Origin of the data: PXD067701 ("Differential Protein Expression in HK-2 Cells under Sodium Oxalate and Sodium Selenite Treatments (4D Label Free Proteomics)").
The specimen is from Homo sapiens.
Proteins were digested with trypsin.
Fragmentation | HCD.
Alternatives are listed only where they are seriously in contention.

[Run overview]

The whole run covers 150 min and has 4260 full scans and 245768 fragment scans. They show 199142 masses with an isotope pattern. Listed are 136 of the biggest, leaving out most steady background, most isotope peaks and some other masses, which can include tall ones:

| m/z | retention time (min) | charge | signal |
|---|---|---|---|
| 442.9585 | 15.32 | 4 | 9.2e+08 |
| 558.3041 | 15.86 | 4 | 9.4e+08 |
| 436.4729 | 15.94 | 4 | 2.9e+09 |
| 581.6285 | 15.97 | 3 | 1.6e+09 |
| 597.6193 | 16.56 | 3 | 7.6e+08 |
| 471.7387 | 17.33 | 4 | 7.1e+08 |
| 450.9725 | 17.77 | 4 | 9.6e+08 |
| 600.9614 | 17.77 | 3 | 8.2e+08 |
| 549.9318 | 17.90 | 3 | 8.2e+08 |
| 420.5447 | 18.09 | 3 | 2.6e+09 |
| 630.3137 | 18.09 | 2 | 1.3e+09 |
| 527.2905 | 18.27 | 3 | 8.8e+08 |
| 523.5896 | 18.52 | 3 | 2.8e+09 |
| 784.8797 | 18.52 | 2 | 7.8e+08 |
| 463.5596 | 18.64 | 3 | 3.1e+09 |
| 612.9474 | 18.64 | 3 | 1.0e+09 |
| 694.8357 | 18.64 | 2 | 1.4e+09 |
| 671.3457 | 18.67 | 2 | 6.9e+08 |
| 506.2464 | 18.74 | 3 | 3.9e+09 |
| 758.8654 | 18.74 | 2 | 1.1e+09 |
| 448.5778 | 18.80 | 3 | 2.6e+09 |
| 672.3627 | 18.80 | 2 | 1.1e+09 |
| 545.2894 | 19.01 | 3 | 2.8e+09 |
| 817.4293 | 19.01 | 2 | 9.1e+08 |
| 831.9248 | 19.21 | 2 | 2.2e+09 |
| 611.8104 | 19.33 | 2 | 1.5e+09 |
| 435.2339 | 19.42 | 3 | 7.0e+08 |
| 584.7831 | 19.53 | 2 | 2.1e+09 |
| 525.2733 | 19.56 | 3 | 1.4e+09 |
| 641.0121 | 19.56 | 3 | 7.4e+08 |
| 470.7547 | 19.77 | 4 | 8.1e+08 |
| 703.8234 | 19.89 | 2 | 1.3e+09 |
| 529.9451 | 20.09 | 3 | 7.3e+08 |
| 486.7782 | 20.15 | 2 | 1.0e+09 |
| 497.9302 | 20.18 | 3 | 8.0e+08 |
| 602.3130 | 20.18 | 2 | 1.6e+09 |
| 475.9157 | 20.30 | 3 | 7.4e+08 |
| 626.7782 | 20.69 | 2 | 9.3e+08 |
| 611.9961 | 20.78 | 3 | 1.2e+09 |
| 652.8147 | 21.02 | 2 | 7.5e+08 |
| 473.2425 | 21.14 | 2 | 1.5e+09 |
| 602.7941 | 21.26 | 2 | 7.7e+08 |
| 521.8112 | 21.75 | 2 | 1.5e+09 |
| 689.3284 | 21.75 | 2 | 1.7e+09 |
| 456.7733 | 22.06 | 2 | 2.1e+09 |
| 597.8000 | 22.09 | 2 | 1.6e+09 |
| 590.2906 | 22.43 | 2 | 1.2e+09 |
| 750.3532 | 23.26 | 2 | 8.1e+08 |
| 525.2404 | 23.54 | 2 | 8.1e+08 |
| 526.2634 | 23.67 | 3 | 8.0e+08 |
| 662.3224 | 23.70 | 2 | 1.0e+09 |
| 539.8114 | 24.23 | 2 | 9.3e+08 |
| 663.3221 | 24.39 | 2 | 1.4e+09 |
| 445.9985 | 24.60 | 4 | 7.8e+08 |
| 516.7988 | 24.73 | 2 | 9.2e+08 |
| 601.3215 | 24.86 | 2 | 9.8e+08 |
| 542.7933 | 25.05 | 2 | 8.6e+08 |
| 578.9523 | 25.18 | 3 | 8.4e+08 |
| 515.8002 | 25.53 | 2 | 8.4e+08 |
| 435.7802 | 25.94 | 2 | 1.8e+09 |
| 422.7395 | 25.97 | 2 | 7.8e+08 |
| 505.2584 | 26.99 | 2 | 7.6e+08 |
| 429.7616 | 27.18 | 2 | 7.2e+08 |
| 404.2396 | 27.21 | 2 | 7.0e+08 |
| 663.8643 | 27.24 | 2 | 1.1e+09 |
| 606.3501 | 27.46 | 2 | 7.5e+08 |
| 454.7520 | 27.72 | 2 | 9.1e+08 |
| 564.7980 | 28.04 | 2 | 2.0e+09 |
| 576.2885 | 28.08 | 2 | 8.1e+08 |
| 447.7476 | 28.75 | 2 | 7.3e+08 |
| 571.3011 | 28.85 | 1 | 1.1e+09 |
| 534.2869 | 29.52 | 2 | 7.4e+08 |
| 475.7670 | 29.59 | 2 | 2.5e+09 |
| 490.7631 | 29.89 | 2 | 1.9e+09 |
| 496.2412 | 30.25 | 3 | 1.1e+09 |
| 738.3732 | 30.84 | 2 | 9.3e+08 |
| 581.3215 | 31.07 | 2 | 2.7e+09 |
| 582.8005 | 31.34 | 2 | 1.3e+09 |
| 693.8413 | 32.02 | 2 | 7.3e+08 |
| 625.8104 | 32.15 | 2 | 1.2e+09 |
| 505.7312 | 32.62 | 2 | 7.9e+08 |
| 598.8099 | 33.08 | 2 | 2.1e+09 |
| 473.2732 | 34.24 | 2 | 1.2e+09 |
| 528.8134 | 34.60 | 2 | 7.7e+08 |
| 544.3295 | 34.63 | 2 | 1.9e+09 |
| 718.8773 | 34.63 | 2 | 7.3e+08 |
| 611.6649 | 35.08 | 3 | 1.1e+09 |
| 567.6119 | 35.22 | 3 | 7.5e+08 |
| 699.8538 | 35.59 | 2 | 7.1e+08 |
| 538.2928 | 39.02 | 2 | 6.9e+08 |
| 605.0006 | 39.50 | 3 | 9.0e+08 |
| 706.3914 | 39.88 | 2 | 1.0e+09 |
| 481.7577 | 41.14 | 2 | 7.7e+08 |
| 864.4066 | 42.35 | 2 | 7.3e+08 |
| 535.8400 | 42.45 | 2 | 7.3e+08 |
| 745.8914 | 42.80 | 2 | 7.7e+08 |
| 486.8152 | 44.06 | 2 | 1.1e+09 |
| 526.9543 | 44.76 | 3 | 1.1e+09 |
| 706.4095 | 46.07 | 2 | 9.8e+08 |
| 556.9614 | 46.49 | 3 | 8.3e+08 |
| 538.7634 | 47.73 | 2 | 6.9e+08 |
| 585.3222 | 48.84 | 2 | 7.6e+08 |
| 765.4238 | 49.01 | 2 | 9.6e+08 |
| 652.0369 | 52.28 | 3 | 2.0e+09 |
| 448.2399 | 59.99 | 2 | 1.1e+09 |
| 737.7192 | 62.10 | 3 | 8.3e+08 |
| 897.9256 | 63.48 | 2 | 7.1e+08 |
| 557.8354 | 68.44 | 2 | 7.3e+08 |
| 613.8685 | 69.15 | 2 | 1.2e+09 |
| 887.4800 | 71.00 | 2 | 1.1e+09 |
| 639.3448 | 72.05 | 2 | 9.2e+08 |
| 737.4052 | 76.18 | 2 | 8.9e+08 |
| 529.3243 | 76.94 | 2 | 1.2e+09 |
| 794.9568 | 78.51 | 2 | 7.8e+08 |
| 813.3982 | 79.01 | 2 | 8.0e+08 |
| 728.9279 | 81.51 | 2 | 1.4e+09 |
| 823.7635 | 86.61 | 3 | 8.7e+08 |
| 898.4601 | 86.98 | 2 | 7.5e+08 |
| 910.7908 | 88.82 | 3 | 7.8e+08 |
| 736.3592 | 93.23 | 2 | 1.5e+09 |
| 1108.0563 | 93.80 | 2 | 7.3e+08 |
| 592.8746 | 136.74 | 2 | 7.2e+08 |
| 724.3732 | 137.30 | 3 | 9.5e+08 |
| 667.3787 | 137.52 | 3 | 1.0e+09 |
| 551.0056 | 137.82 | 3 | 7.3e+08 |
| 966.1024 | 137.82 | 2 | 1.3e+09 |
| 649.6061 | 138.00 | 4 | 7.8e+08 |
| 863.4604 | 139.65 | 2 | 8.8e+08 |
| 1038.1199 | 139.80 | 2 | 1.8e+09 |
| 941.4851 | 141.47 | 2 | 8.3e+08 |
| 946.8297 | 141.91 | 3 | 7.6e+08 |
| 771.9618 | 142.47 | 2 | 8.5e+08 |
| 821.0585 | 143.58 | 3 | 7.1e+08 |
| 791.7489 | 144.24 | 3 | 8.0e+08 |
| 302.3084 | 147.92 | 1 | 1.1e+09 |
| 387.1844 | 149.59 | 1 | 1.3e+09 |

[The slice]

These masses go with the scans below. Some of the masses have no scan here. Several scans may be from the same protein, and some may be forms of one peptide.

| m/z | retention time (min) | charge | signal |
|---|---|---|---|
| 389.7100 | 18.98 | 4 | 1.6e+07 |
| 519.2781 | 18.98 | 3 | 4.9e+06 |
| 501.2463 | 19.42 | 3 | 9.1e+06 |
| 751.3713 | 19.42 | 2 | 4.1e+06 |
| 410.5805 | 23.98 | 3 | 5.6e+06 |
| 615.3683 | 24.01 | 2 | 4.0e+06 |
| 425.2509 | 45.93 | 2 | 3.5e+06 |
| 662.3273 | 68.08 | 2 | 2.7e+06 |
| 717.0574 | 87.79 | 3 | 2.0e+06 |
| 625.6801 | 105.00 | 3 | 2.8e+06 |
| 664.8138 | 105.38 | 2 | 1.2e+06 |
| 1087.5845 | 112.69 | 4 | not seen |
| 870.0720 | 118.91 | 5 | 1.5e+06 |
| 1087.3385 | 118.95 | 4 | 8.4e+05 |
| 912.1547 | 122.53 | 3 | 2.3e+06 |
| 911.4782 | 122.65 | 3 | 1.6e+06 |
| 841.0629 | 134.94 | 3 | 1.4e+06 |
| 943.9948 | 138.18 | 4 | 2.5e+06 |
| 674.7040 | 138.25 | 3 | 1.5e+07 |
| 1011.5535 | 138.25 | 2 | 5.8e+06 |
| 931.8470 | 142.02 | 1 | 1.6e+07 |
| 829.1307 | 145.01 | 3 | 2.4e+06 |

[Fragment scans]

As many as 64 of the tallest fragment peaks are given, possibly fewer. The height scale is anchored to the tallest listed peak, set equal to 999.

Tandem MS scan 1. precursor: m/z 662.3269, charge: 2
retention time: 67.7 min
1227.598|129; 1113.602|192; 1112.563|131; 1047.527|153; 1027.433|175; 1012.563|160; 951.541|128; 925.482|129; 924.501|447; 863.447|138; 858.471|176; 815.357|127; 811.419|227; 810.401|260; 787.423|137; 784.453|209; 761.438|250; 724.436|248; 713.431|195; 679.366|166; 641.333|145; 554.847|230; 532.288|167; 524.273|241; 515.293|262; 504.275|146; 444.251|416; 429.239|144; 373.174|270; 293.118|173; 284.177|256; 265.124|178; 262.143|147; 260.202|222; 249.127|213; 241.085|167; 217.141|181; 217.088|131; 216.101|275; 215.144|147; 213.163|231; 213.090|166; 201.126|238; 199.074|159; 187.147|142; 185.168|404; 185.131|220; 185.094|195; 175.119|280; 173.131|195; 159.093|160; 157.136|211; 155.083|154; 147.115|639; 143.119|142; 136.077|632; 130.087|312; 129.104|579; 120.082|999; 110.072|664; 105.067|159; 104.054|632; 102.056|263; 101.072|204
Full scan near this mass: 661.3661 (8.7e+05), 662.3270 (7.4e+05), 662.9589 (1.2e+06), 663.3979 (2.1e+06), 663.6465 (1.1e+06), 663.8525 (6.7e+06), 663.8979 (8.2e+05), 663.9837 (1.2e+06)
Assignment: PDGGWGLHIEDK (0.70)
Peaks accounted for: immonium H (110.07), y1+ (147.12), y1-H2O+ (129.10), y1-NH3+ (130.09), y3-H2O+ (373.17), immonium E (102.06), a2+ (185.09), b2+ (213.09), immonium W (159.09), y2+ (262.14), y4+ (504.28), y5+ (641.33)

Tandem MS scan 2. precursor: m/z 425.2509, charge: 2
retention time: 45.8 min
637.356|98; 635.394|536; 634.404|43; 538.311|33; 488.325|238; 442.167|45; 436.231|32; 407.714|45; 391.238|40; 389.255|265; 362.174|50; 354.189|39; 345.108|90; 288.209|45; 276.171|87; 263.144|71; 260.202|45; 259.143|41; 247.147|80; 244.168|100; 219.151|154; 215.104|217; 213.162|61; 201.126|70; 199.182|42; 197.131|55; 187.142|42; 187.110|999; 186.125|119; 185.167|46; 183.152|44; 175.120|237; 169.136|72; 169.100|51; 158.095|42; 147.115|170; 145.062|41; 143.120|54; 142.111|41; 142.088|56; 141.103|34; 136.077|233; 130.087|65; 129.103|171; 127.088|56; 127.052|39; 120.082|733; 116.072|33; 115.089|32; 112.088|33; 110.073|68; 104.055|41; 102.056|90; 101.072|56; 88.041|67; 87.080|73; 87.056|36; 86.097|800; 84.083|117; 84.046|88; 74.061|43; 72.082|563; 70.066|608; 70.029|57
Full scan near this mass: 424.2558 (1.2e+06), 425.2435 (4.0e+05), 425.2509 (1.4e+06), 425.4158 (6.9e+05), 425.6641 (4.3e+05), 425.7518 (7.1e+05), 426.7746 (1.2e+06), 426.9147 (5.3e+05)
Assignment: DVFVLTR (0.95)
Peaks accounted for: a2+ (187.11), immonium L/I (86.10), immonium F (120.08), immonium V (72.08), y5+ (635.39), y3+ (389.26), y4+ (488.33), y1+ (175.12), b2+ (215.10), VF-CO internal (219.15), y2+ (276.17), VF internal (247.15), a1+ (88.04), VL internal (213.16), b3+ (362.17), VL-CO internal (185.17), immonium T (74.06), y1-NH3+ (158.10), y2-NH3+ (259.14), immonium R-NH3 (112.09)

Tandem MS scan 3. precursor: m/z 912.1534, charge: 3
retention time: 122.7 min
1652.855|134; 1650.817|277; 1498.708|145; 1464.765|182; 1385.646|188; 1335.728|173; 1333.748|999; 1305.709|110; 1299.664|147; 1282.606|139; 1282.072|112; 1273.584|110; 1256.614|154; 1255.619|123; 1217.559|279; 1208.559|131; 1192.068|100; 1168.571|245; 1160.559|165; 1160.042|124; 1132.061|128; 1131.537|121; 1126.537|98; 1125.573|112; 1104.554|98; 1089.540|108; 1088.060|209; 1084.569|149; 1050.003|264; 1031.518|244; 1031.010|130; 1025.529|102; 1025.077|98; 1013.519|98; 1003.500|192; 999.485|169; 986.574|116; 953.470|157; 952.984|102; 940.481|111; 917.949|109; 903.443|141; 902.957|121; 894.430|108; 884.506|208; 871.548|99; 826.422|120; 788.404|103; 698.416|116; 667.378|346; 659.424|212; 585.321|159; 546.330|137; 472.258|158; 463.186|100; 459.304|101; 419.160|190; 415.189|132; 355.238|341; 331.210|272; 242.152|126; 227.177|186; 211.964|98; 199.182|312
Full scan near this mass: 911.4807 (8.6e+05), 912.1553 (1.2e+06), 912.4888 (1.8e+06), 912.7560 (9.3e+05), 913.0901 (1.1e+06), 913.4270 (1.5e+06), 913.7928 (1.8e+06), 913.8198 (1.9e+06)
Assignment: ILQMAEGIDIGEMPSYDLVLSKPSK (0.90)
Peaks accounted for: y12+ (1333.75), y12++ (667.38), b3+ (355.24), a2+ (199.18), y15+ (1650.82), b2+ (227.18), y13+ (1464.77), b9-H2O+ (953.47), b10+ (1084.57), b14+ (1498.71), y5+ (546.33), y9+ (986.57), y20++ (1089.54), y14-H2O++ (788.40), y8+ (871.55)

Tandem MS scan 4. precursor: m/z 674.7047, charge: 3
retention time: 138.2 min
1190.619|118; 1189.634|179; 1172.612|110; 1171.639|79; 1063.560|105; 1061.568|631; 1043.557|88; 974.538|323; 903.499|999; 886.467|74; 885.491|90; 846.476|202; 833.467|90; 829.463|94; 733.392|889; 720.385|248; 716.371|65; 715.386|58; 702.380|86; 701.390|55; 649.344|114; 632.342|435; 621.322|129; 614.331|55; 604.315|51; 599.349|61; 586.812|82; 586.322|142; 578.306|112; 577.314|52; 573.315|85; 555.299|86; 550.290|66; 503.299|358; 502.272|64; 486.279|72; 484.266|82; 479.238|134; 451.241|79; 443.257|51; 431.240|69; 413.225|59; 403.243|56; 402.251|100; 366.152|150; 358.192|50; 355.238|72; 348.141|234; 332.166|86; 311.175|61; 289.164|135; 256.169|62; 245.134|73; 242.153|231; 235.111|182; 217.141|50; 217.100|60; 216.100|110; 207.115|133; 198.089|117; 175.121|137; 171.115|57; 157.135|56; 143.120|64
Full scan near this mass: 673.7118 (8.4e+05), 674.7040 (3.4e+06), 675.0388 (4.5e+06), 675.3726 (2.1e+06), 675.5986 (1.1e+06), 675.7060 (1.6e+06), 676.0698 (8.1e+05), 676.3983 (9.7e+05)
Assignment: FSMLVAAIQSAGLTETLNR (0.99)
Peaks accounted for: y8+ (903.50), y6+ (733.39), y10+ (1061.57), y5+ (632.34), y4+ (503.30), y9+ (974.54), b7+ (720.39), b3-H2O+ (348.14), IQ internal (242.15), y7+ (846.48), b2+ (235.11), y11+ (1189.63), b3+ (366.15), y1+ (175.12), y2+ (289.16), b4+ (479.24), a2+ (207.12), QS-H2O internal (198.09), b6+ (649.34), b5+ (578.31), y11-NH3+ (1172.61), QS internal (216.10), y3+ (402.25), y8-H2O+ (885.49), b8+ (833.47), y10-H2O+ (1043.56), SML internal (332.17), a4+ (451.24), y8-NH3+ (886.47), ML internal (245.13), LVAA internal (355.24), SMLV internal (431.24), y6-NH3+ (716.37), VA-CO internal (143.12), AAI internal (256.17), b2-H2O+ (217.10), y6-H2O+ (715.39), VA internal (171.12), y5-H2O+ (614.33), y6-H2O++ (358.19), ML-CO internal (217.14)

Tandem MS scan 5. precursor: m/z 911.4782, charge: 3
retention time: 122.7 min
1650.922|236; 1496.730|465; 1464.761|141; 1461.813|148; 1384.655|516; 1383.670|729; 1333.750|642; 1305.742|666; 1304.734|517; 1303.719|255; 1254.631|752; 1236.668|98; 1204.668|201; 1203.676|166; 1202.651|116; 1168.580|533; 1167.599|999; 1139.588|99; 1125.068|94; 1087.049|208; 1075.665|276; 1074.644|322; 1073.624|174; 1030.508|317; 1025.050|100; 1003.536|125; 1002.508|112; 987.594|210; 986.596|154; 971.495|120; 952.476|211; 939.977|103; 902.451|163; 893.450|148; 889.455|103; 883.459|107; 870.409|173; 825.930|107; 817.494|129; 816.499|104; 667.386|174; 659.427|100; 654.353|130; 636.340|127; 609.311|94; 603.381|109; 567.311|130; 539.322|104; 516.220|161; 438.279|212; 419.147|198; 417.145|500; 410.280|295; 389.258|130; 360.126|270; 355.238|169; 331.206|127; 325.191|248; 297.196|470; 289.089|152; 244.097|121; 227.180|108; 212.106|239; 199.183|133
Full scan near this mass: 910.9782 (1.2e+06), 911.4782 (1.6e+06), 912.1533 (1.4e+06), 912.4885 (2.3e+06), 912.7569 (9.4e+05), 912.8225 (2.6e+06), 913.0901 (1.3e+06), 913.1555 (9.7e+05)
Assignment: ILQM[Oxidation]AE[Dehydrated]GIDIGEMPSYDLVLSKPSK (0.35)
Peaks accounted for: y12+ (1333.75), b14+ (1496.73), b4-CH4SO+ (438.28), y12++ (667.39), b3+ (355.24), y9+ (986.60), a2+ (199.18), y3+ (331.21), b2+ (227.18), y15++ (825.93), y17++ (939.98), y6+ (659.43), y19++ (1025.05), b11+ (1139.59)

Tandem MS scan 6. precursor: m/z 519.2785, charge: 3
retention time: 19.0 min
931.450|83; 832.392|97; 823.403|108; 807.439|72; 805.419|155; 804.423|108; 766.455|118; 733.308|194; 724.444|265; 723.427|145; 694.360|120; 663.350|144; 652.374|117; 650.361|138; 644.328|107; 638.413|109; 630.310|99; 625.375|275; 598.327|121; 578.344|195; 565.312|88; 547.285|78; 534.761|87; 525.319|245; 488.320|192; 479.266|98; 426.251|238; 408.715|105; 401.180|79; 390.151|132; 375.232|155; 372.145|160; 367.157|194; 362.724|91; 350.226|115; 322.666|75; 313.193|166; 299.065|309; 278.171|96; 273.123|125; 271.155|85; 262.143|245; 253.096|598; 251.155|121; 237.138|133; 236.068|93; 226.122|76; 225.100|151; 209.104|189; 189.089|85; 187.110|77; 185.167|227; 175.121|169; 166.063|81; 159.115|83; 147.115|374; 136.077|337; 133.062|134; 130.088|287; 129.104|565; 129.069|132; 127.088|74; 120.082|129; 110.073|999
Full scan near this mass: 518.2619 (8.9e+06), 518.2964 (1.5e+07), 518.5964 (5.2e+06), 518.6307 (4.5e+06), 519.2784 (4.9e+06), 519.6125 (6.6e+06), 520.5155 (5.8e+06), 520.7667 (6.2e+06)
Assignment: DHHATNGVVHLIDK (0.99)
Peaks accounted for: immonium H (110.07), b2+ (253.10), y1-H2O+ (129.10), y1+ (147.12), y1-NH3+ (130.09), y5+ (625.38), y6+ (724.44), y2+ (262.14), b7++ (367.16), b7+ (733.31), y4+ (488.32), y5++ (313.19), b3-H2O+ (372.15), y3+ (375.23), a2+ (225.10), b3+ (390.15), TNG internal (273.12), y12++ (652.37), VHL internal (350.23), HLID internal (479.27), b8+ (832.39), y6++ (362.72), b10++ (534.76), b9+ (931.45)

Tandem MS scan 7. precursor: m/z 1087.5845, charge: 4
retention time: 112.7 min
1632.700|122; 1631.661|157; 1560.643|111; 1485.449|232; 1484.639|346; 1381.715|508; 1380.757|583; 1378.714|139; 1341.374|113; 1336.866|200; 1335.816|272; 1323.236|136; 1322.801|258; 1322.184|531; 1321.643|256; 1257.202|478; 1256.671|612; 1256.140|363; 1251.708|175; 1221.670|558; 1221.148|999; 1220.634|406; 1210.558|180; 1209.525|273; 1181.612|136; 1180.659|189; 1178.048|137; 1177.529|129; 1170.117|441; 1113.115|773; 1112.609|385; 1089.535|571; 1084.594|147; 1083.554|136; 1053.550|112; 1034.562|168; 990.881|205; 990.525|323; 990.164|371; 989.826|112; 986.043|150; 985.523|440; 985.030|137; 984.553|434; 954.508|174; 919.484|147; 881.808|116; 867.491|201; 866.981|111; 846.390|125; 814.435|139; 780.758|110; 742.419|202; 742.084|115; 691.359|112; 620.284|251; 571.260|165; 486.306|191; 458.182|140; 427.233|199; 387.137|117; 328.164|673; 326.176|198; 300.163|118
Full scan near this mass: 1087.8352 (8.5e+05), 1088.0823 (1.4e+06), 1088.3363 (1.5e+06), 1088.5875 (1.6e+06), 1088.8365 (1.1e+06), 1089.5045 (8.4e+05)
Assignment: NNVVSVNKEPVAEPDIMATN[Deamidated]GVVHVITNVLQPPANRPQER (0.50)
Peaks accounted for: y20++ isotope (1113.12), b3+ (328.16), y21++ (1170.12), y22++ (1220.63), y20++ (1112.61), y27+++ isotope (990.16), y23++ (1256.14), y20+++ isotope (742.42), b4+ (427.23), y18++ (1034.56), y17++ (985.03), a3+ (300.16), y20+++ (742.08), y27+++ (989.83), y15++ (866.98)

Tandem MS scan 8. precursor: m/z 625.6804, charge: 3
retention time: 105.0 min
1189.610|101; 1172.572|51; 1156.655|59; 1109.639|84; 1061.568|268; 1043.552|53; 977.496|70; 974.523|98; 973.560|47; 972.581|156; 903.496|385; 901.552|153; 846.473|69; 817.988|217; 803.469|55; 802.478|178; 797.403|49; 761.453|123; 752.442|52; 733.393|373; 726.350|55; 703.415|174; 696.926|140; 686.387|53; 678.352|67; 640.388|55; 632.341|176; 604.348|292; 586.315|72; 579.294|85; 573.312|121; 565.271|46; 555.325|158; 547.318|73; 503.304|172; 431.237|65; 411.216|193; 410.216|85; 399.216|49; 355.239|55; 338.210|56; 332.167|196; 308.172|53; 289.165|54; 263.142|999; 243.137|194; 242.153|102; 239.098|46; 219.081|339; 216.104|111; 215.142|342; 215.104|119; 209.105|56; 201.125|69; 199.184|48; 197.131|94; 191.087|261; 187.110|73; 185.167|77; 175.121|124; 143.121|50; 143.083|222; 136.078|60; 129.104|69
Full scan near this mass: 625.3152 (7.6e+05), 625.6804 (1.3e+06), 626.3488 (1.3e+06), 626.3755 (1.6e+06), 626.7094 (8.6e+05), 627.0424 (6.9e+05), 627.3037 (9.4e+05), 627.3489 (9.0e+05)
Against scan 4, this peptide measures about 147.07 Da lighter. Recurring here: that scan's y4+, y5+, y6+, y7+, y8+, y9+, y10+ and y11+. Moved by the same mass: that scan's b3+ to 219.08 (b2+ here), b4+ to 332.17 (b3+ here), b5+ to 431.24 (b4+ here), b7+ to 573.31 (b6+ here), b8+ to 686.39 (b7+ here).
Assignment: SMLVAAIQSAGLTETLNR (0.99)
Peaks accounted for: y8+ (903.50), y6+ (733.39), b2+ (219.08), y10+ (1061.57), a2+ (191.09), b3+ (332.17), y5+ (632.34), y4+ (503.30), y1+ (175.12), b6+ (573.31), VAA internal (242.15), y11+ (1189.61), y9+ (974.52), y11-H2O++ (586.32), y7+ (846.47), b4+ (431.24), LVAA internal (355.24), y2+ (289.17), b7+ (686.39), y10-H2O+ (1043.55)

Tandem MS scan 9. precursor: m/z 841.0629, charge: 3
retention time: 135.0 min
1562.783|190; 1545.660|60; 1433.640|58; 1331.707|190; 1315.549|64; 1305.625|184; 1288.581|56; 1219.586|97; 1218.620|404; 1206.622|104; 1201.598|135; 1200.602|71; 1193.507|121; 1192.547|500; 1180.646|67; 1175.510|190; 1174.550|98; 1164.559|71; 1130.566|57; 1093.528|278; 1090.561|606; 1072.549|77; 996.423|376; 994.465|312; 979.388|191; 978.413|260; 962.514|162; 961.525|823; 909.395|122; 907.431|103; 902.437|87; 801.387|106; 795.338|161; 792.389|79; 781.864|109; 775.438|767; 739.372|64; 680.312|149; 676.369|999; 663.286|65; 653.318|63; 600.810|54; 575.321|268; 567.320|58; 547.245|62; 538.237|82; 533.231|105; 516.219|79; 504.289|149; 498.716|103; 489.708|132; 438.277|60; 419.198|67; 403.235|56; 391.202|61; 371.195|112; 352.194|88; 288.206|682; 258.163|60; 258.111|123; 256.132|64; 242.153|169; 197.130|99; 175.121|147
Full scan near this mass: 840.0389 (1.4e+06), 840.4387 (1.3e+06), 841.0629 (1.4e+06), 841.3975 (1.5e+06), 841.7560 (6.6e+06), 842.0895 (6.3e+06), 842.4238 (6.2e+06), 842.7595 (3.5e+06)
Assignment: GGFSFSTLDC[Carbamidomethyl]GWIVSDC[Carbamidomethyl]TAEALK (0.60)
Peaks accounted for: y9+ (994.47), y10+ (1093.53), y11+ (1206.62), y8+ (907.43), y7+ (792.39), b12+ (1315.55)

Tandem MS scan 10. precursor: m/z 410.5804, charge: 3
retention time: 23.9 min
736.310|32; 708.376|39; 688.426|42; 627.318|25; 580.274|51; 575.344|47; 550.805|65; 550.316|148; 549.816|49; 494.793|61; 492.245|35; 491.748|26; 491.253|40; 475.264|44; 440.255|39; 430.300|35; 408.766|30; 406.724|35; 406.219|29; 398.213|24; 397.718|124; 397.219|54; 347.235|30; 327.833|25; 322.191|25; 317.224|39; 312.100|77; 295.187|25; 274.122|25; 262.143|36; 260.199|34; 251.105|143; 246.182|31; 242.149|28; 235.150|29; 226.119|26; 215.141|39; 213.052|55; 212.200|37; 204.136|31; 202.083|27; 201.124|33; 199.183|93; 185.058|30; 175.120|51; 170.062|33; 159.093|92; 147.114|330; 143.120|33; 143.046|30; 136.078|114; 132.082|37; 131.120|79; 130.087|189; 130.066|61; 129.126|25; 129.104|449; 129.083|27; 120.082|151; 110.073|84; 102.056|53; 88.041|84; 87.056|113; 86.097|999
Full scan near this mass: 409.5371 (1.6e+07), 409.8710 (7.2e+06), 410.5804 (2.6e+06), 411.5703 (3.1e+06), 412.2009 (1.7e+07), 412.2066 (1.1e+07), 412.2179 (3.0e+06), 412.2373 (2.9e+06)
Assignment: LQGDKLEVSLK (0.99)
Peaks accounted for: immonium L/I (86.10), y1-H2O+ (129.10), y1+ (147.11), y1-NH3+ (130.09), y10-NH3++ (550.32), immonium D (88.04), y9++ (494.79), immonium E (102.06), y10-H2O++ (549.82), y5+ (575.34), y6+ (688.43), y4-NH3++ (215.14), y2+ (260.20), y3+ (347.24), y7++ (408.77), b2+ (242.15)

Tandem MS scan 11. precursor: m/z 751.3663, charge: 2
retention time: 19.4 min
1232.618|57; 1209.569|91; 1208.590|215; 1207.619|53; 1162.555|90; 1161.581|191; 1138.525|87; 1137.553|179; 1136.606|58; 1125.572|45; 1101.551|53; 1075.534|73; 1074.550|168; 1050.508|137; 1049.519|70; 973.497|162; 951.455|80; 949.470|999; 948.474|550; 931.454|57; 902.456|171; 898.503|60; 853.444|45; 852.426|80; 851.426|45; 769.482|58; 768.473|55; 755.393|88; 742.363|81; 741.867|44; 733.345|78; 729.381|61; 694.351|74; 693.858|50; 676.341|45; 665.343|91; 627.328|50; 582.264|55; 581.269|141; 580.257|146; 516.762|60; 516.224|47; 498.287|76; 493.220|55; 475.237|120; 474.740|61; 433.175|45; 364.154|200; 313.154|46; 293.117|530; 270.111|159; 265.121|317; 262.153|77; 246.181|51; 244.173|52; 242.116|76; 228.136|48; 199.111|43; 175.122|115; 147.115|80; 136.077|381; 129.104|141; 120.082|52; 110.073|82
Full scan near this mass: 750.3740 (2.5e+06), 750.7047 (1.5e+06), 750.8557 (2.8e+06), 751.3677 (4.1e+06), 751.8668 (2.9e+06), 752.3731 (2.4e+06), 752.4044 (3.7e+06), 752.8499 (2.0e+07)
Assignment: DGPASTAFQEHVSR (0.99)
Peaks accounted for: y10+ (1161.58), y7+ (902.46), y9+ (1074.55), y8+ (973.50), b3+ (270.11), y1+ (175.12), y12++ (665.34), y6+ (755.39), immonium H (110.07), precursor-H2O++ (742.36), y2+ (262.15), a3+ (242.12), y4+ (498.29), y11+ (1232.62), b7-H2O+ (582.26), immonium F (120.08), y5+ (627.33), y13++ (693.86), GPAS internal (313.15)

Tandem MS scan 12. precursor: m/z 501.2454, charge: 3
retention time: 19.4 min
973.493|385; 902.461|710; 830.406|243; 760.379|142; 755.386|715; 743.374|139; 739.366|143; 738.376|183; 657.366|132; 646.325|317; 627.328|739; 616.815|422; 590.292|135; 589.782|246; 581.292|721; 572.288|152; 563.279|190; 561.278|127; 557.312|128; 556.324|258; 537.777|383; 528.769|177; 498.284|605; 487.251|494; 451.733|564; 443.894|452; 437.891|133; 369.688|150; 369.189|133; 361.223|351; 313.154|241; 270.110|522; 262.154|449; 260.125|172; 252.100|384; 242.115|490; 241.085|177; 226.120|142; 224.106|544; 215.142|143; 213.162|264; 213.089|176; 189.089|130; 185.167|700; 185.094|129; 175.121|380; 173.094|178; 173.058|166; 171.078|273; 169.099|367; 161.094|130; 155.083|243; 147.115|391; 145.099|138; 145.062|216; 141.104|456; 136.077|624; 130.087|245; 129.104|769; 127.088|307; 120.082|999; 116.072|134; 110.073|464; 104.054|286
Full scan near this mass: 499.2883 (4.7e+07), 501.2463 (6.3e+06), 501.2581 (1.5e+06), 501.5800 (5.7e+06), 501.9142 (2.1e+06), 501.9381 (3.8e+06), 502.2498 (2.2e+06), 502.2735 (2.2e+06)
The same neutral mass as scan 11, at another charge and at about the same time. Recurring here: scan 11's b3+, y1+, y2+, y4+, y5+, y6+, y7+ and y8+.
Assignment: DGPASTAFQEHVSR (0.99)
Peaks accounted for: immonium F (120.08), y5+ (627.33), y10++ (581.29), y6+ (755.39), y7+ (902.46), y4+ (498.28), y7++ (451.73), b3+ (270.11), y8++ (487.25), a3+ (242.12), immonium H (110.07), PA-CO internal (141.10), y12+++ (443.89), y2+ (262.15), y11++ (616.82), y8+ (973.49), b3-H2O+ (252.10), y9++ (537.78), y1+ (175.12), PA internal (169.10), y3+ (361.22), GP-CO internal (127.09), ST-H2O internal (171.08), GP internal (155.08), GPAS internal (313.15), a2+ (145.06), TA internal (173.09), y9-H2O++ (528.77), AST internal (260.13), b2+ (173.06), y10-H2O++ (572.29), y6-NH3++ (369.69), GPA internal (226.12), TA-CO internal (145.10), y6-H2O++ (369.19), ST internal (189.09), ST-CO internal (161.09)

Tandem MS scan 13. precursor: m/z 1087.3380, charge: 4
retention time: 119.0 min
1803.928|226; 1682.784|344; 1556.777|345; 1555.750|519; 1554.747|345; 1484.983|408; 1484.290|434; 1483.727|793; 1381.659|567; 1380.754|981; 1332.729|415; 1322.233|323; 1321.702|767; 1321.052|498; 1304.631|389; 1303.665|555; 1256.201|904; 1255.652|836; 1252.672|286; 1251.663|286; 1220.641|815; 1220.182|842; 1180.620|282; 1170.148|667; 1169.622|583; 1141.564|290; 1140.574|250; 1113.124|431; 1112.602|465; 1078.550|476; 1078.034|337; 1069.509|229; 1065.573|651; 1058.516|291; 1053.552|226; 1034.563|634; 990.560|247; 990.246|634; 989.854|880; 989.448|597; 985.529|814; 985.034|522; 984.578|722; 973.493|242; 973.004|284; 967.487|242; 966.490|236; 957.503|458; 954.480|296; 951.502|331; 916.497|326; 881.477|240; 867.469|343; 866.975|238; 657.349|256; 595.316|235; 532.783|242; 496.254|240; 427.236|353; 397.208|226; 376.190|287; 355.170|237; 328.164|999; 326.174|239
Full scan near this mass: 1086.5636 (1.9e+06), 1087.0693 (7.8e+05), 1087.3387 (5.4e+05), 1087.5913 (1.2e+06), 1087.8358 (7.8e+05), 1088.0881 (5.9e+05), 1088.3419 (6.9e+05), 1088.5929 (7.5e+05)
Assignment: NNVVSVNKEPVAEPDIMATNGVVHVITNVLQPPANRPQER (0.90)
Peaks accounted for: b3+ (328.16), y22++ (1220.18), y23++ (1255.65), y17++ isotope (985.53), y18++ (1034.56), y21++ (1169.62), y17++ (985.03), y20++ (1112.60), b4+ (427.24), y15++ isotope (867.47), y16++ (916.50), b18++ (954.48), b12+ (1251.66), b12+ isotope (1252.67), b11+ (1180.62), y9++ (532.78), b9-NH3+ (967.49), b5-H2O+ (496.25), y15++ (866.98), b9-H2O+ (966.49), b6-H2O+ (595.32), EPVA internal (397.21)

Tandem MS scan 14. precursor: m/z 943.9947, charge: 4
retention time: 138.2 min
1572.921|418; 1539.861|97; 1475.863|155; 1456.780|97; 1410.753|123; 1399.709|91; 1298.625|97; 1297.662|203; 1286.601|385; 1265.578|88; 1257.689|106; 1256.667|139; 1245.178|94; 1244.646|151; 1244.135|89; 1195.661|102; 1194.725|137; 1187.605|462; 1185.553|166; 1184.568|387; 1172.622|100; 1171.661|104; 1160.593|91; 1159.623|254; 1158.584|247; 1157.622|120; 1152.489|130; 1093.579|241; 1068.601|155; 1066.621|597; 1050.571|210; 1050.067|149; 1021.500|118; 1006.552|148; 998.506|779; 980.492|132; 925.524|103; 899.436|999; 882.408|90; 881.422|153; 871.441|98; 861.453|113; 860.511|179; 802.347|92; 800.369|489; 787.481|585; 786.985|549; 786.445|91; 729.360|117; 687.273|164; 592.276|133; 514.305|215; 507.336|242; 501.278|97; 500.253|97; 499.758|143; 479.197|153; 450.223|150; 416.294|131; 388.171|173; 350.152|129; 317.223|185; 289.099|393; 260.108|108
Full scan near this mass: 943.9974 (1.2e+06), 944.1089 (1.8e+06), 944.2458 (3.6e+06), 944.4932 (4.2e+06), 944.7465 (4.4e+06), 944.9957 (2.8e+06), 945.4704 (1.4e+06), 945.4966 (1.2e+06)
Assignment: HTFGEDLVVC[Carbamidomethyl]QIGMSSYEFPPALKPPEDLVVLGK (0.90)
Peaks accounted for: b8+ (899.44), b9+ (998.51), y10+ (1066.62), y15++ isotope (787.48), y15++ (786.99), b7+ (800.37), y22++ (1187.61), y15+ (1572.92), C[Carbamidomethyl]Q internal (289.10), b11+ (1286.60), PPALK internal (507.34), y20++ (1093.58), y19++ isotope (1050.57), y3+ (317.22), y16++ (860.51), VC[Carbamidomethyl]Q internal (388.17), b6+ (687.27), y14+ (1475.86), b8-H2O+ (881.42), b8++ (450.22), y19++ (1050.07), y18++ (1006.55), b9++ (499.76), y11+ (1194.73), b9-H2O+ (980.49), y4+ (416.29), VC[Carbamidomethyl] internal (260.11), a8+ (871.44), b12+ (1399.71)

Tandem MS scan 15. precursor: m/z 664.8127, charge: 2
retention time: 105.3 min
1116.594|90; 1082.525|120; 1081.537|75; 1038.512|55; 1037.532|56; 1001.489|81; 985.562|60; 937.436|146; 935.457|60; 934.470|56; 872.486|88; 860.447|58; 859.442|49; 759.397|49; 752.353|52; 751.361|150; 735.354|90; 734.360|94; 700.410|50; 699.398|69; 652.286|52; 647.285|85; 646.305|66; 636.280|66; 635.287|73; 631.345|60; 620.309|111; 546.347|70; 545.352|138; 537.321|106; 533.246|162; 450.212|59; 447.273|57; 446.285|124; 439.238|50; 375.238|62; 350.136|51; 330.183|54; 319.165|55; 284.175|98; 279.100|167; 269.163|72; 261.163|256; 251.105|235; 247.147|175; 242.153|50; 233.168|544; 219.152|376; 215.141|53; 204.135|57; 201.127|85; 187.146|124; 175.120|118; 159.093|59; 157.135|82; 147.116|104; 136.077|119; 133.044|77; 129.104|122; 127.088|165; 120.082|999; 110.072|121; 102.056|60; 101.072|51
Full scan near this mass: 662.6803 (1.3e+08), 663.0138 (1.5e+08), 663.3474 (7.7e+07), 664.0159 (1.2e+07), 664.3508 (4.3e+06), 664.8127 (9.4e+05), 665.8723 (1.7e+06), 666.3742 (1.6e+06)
Assignment: DYLWMGLDGMK (0.80)
Peaks accounted for: a2+ (251.11), b2+ (279.10), y7+ (751.36), y8+ (937.44), immonium Y (136.08), y6+ (620.31), immonium W (159.09)

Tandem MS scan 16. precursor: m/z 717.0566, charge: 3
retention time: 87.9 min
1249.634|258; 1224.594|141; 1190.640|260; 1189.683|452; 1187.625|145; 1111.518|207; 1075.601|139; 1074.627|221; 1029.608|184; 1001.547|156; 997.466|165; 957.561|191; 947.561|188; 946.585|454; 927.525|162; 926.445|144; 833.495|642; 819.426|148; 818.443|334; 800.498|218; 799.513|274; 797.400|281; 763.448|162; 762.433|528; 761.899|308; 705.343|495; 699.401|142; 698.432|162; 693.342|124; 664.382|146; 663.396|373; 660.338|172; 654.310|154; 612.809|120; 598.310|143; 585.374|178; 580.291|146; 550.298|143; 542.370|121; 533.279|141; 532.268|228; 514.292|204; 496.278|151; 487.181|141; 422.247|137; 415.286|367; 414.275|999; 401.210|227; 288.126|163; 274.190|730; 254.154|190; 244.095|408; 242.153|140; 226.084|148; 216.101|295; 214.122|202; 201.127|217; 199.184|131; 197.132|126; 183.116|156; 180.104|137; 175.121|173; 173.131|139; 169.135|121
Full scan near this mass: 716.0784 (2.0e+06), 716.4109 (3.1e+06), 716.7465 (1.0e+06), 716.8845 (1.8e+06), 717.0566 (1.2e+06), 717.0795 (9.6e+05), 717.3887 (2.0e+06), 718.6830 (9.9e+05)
Assignment: LSAELLLGQLNAEHAEADVR (0.99)
Peaks accounted for: y2+ (274.19), y13++ (705.34), y15++ (818.44), y14++ (761.90), y7+ (797.40), b4+ (401.21), b2+ (201.13), y10+ (1111.52), b5+ (514.29), b3-H2O+ (254.15), y1+ (175.12), y6+ (660.34), y9+ (997.47), b2-H2O+ (183.12), b5-H2O+ (496.28), y8+ (926.45), y11+ (1224.59), a2+ (173.13), y11++ (612.81)

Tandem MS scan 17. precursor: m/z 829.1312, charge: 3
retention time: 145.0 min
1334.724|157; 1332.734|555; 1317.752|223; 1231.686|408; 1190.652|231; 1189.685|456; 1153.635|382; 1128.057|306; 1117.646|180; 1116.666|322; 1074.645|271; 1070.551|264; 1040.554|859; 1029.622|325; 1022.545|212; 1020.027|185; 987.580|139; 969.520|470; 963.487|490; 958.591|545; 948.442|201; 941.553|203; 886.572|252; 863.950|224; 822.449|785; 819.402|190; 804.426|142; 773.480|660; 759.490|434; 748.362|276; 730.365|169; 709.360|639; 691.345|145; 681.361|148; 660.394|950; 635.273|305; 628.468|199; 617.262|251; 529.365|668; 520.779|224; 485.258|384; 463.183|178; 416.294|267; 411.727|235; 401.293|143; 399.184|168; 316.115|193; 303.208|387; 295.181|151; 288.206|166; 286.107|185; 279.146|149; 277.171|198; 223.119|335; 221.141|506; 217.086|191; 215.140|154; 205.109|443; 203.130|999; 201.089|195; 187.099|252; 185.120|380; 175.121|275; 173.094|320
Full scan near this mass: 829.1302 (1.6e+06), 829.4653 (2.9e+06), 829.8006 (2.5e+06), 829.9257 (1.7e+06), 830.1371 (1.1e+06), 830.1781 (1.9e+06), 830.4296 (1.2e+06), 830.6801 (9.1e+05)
Assignment: PATEGPGVLFAITDSAQAMVLLGVK (0.99)
Peaks accounted for: b11+ (1040.55), b9+ (822.45), y5+ (529.37), b8+ (709.36), y13+ (1332.73), y9+ (958.59), b10+ (969.52), y7+ (759.49), y12+ (1231.69), y3+ (303.21), b12+ (1153.64), y10+ (1029.62), y11+ (1116.67), y4+ (416.29), b11-H2O+ (1022.55), y9-NH3+ (941.55), b4+ (399.18), a8+ (681.36), b8-H2O+ (691.35), b9-H2O+ (804.43)

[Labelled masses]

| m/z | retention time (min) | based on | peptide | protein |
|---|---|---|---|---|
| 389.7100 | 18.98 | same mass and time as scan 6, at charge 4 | DHHATNGVVHLIDK | TGFBI |
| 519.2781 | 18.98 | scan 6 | DHHATNGVVHLIDK | TGFBI |
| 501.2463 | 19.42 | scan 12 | DGPASTAFQEHVSR | LSS |
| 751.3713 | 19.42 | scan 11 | DGPASTAFQEHVSR | LSS |
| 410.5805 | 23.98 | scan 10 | LQGDKLEVSLK | TGFBI |
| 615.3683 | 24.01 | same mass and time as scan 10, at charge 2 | LQGDKLEVSLK | TGFBI |
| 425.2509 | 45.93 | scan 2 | DVFVLTR | SUN2 |
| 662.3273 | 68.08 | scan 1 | PDGGWGLHIEDK (uncertain) | LSS, if the peptide is right |
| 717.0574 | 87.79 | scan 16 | LSAELLLGQLNAEHAEADVR | TAB1 |
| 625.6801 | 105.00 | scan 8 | SMLVAAIQSAGLTETLNR | TGFBI |
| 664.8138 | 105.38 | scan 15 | DYLWMGLDGMK (uncertain) | LSS, if the peptide is right |
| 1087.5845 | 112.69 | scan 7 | NNVVSVNKEPVAEPDIMATN[Deamidated]GVVHVITNVLQPPANRPQER (uncertain) | TGFBI, if the peptide is right |
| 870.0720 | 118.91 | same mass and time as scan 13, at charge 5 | NNVVSVNKEPVAEPDIMATNGVVHVITNVLQPPANRPQER | TGFBI |
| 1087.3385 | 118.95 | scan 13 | NNVVSVNKEPVAEPDIMATNGVVHVITNVLQPPANRPQER | TGFBI |
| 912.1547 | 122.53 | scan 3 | ILQMAEGIDIGEMPSYDLVLSKPSK | NKRF |
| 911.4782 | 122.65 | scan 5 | ILQM[Oxidation]AE[Dehydrated]GIDIGEMPSYDLVLSKPSK (only a guess) | NKRF, if the peptide is right |
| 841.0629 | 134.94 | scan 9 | GGFSFSTLDC[Carbamidomethyl]GWIVSDC[Carbamidomethyl]TAEALK (uncertain) | LSS, if the peptide is right |
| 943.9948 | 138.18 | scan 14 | HTFGEDLVVC[Carbamidomethyl]QIGMSSYEFPPALKPPEDLVVLGK | NKRF |
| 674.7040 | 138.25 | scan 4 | FSMLVAAIQSAGLTETLNR | TGFBI |
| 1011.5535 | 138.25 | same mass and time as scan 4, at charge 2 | FSMLVAAIQSAGLTETLNR | TGFBI |
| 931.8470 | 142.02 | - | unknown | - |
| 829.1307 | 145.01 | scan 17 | PATEGPGVLFAITDSAQAMVLLGVK | COL18A1 |

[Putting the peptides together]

- Scans 3 and 14: 2 peptides of NF-kappa-B-repressing factor (NKRF, O15226). These scans cover residues 4-28 and 289-322 of its 690 residues. Scan 5 may belong here too.
- Scans 4, 6, 8, 10 and 13: 5 peptides of Transforming growth factor-beta-induced protein ig-h3 (TGFBI, Q15582). These scans cover residues 221-234, 515-533 and 592-642 of its 683 residues. Scan 7 may belong here too.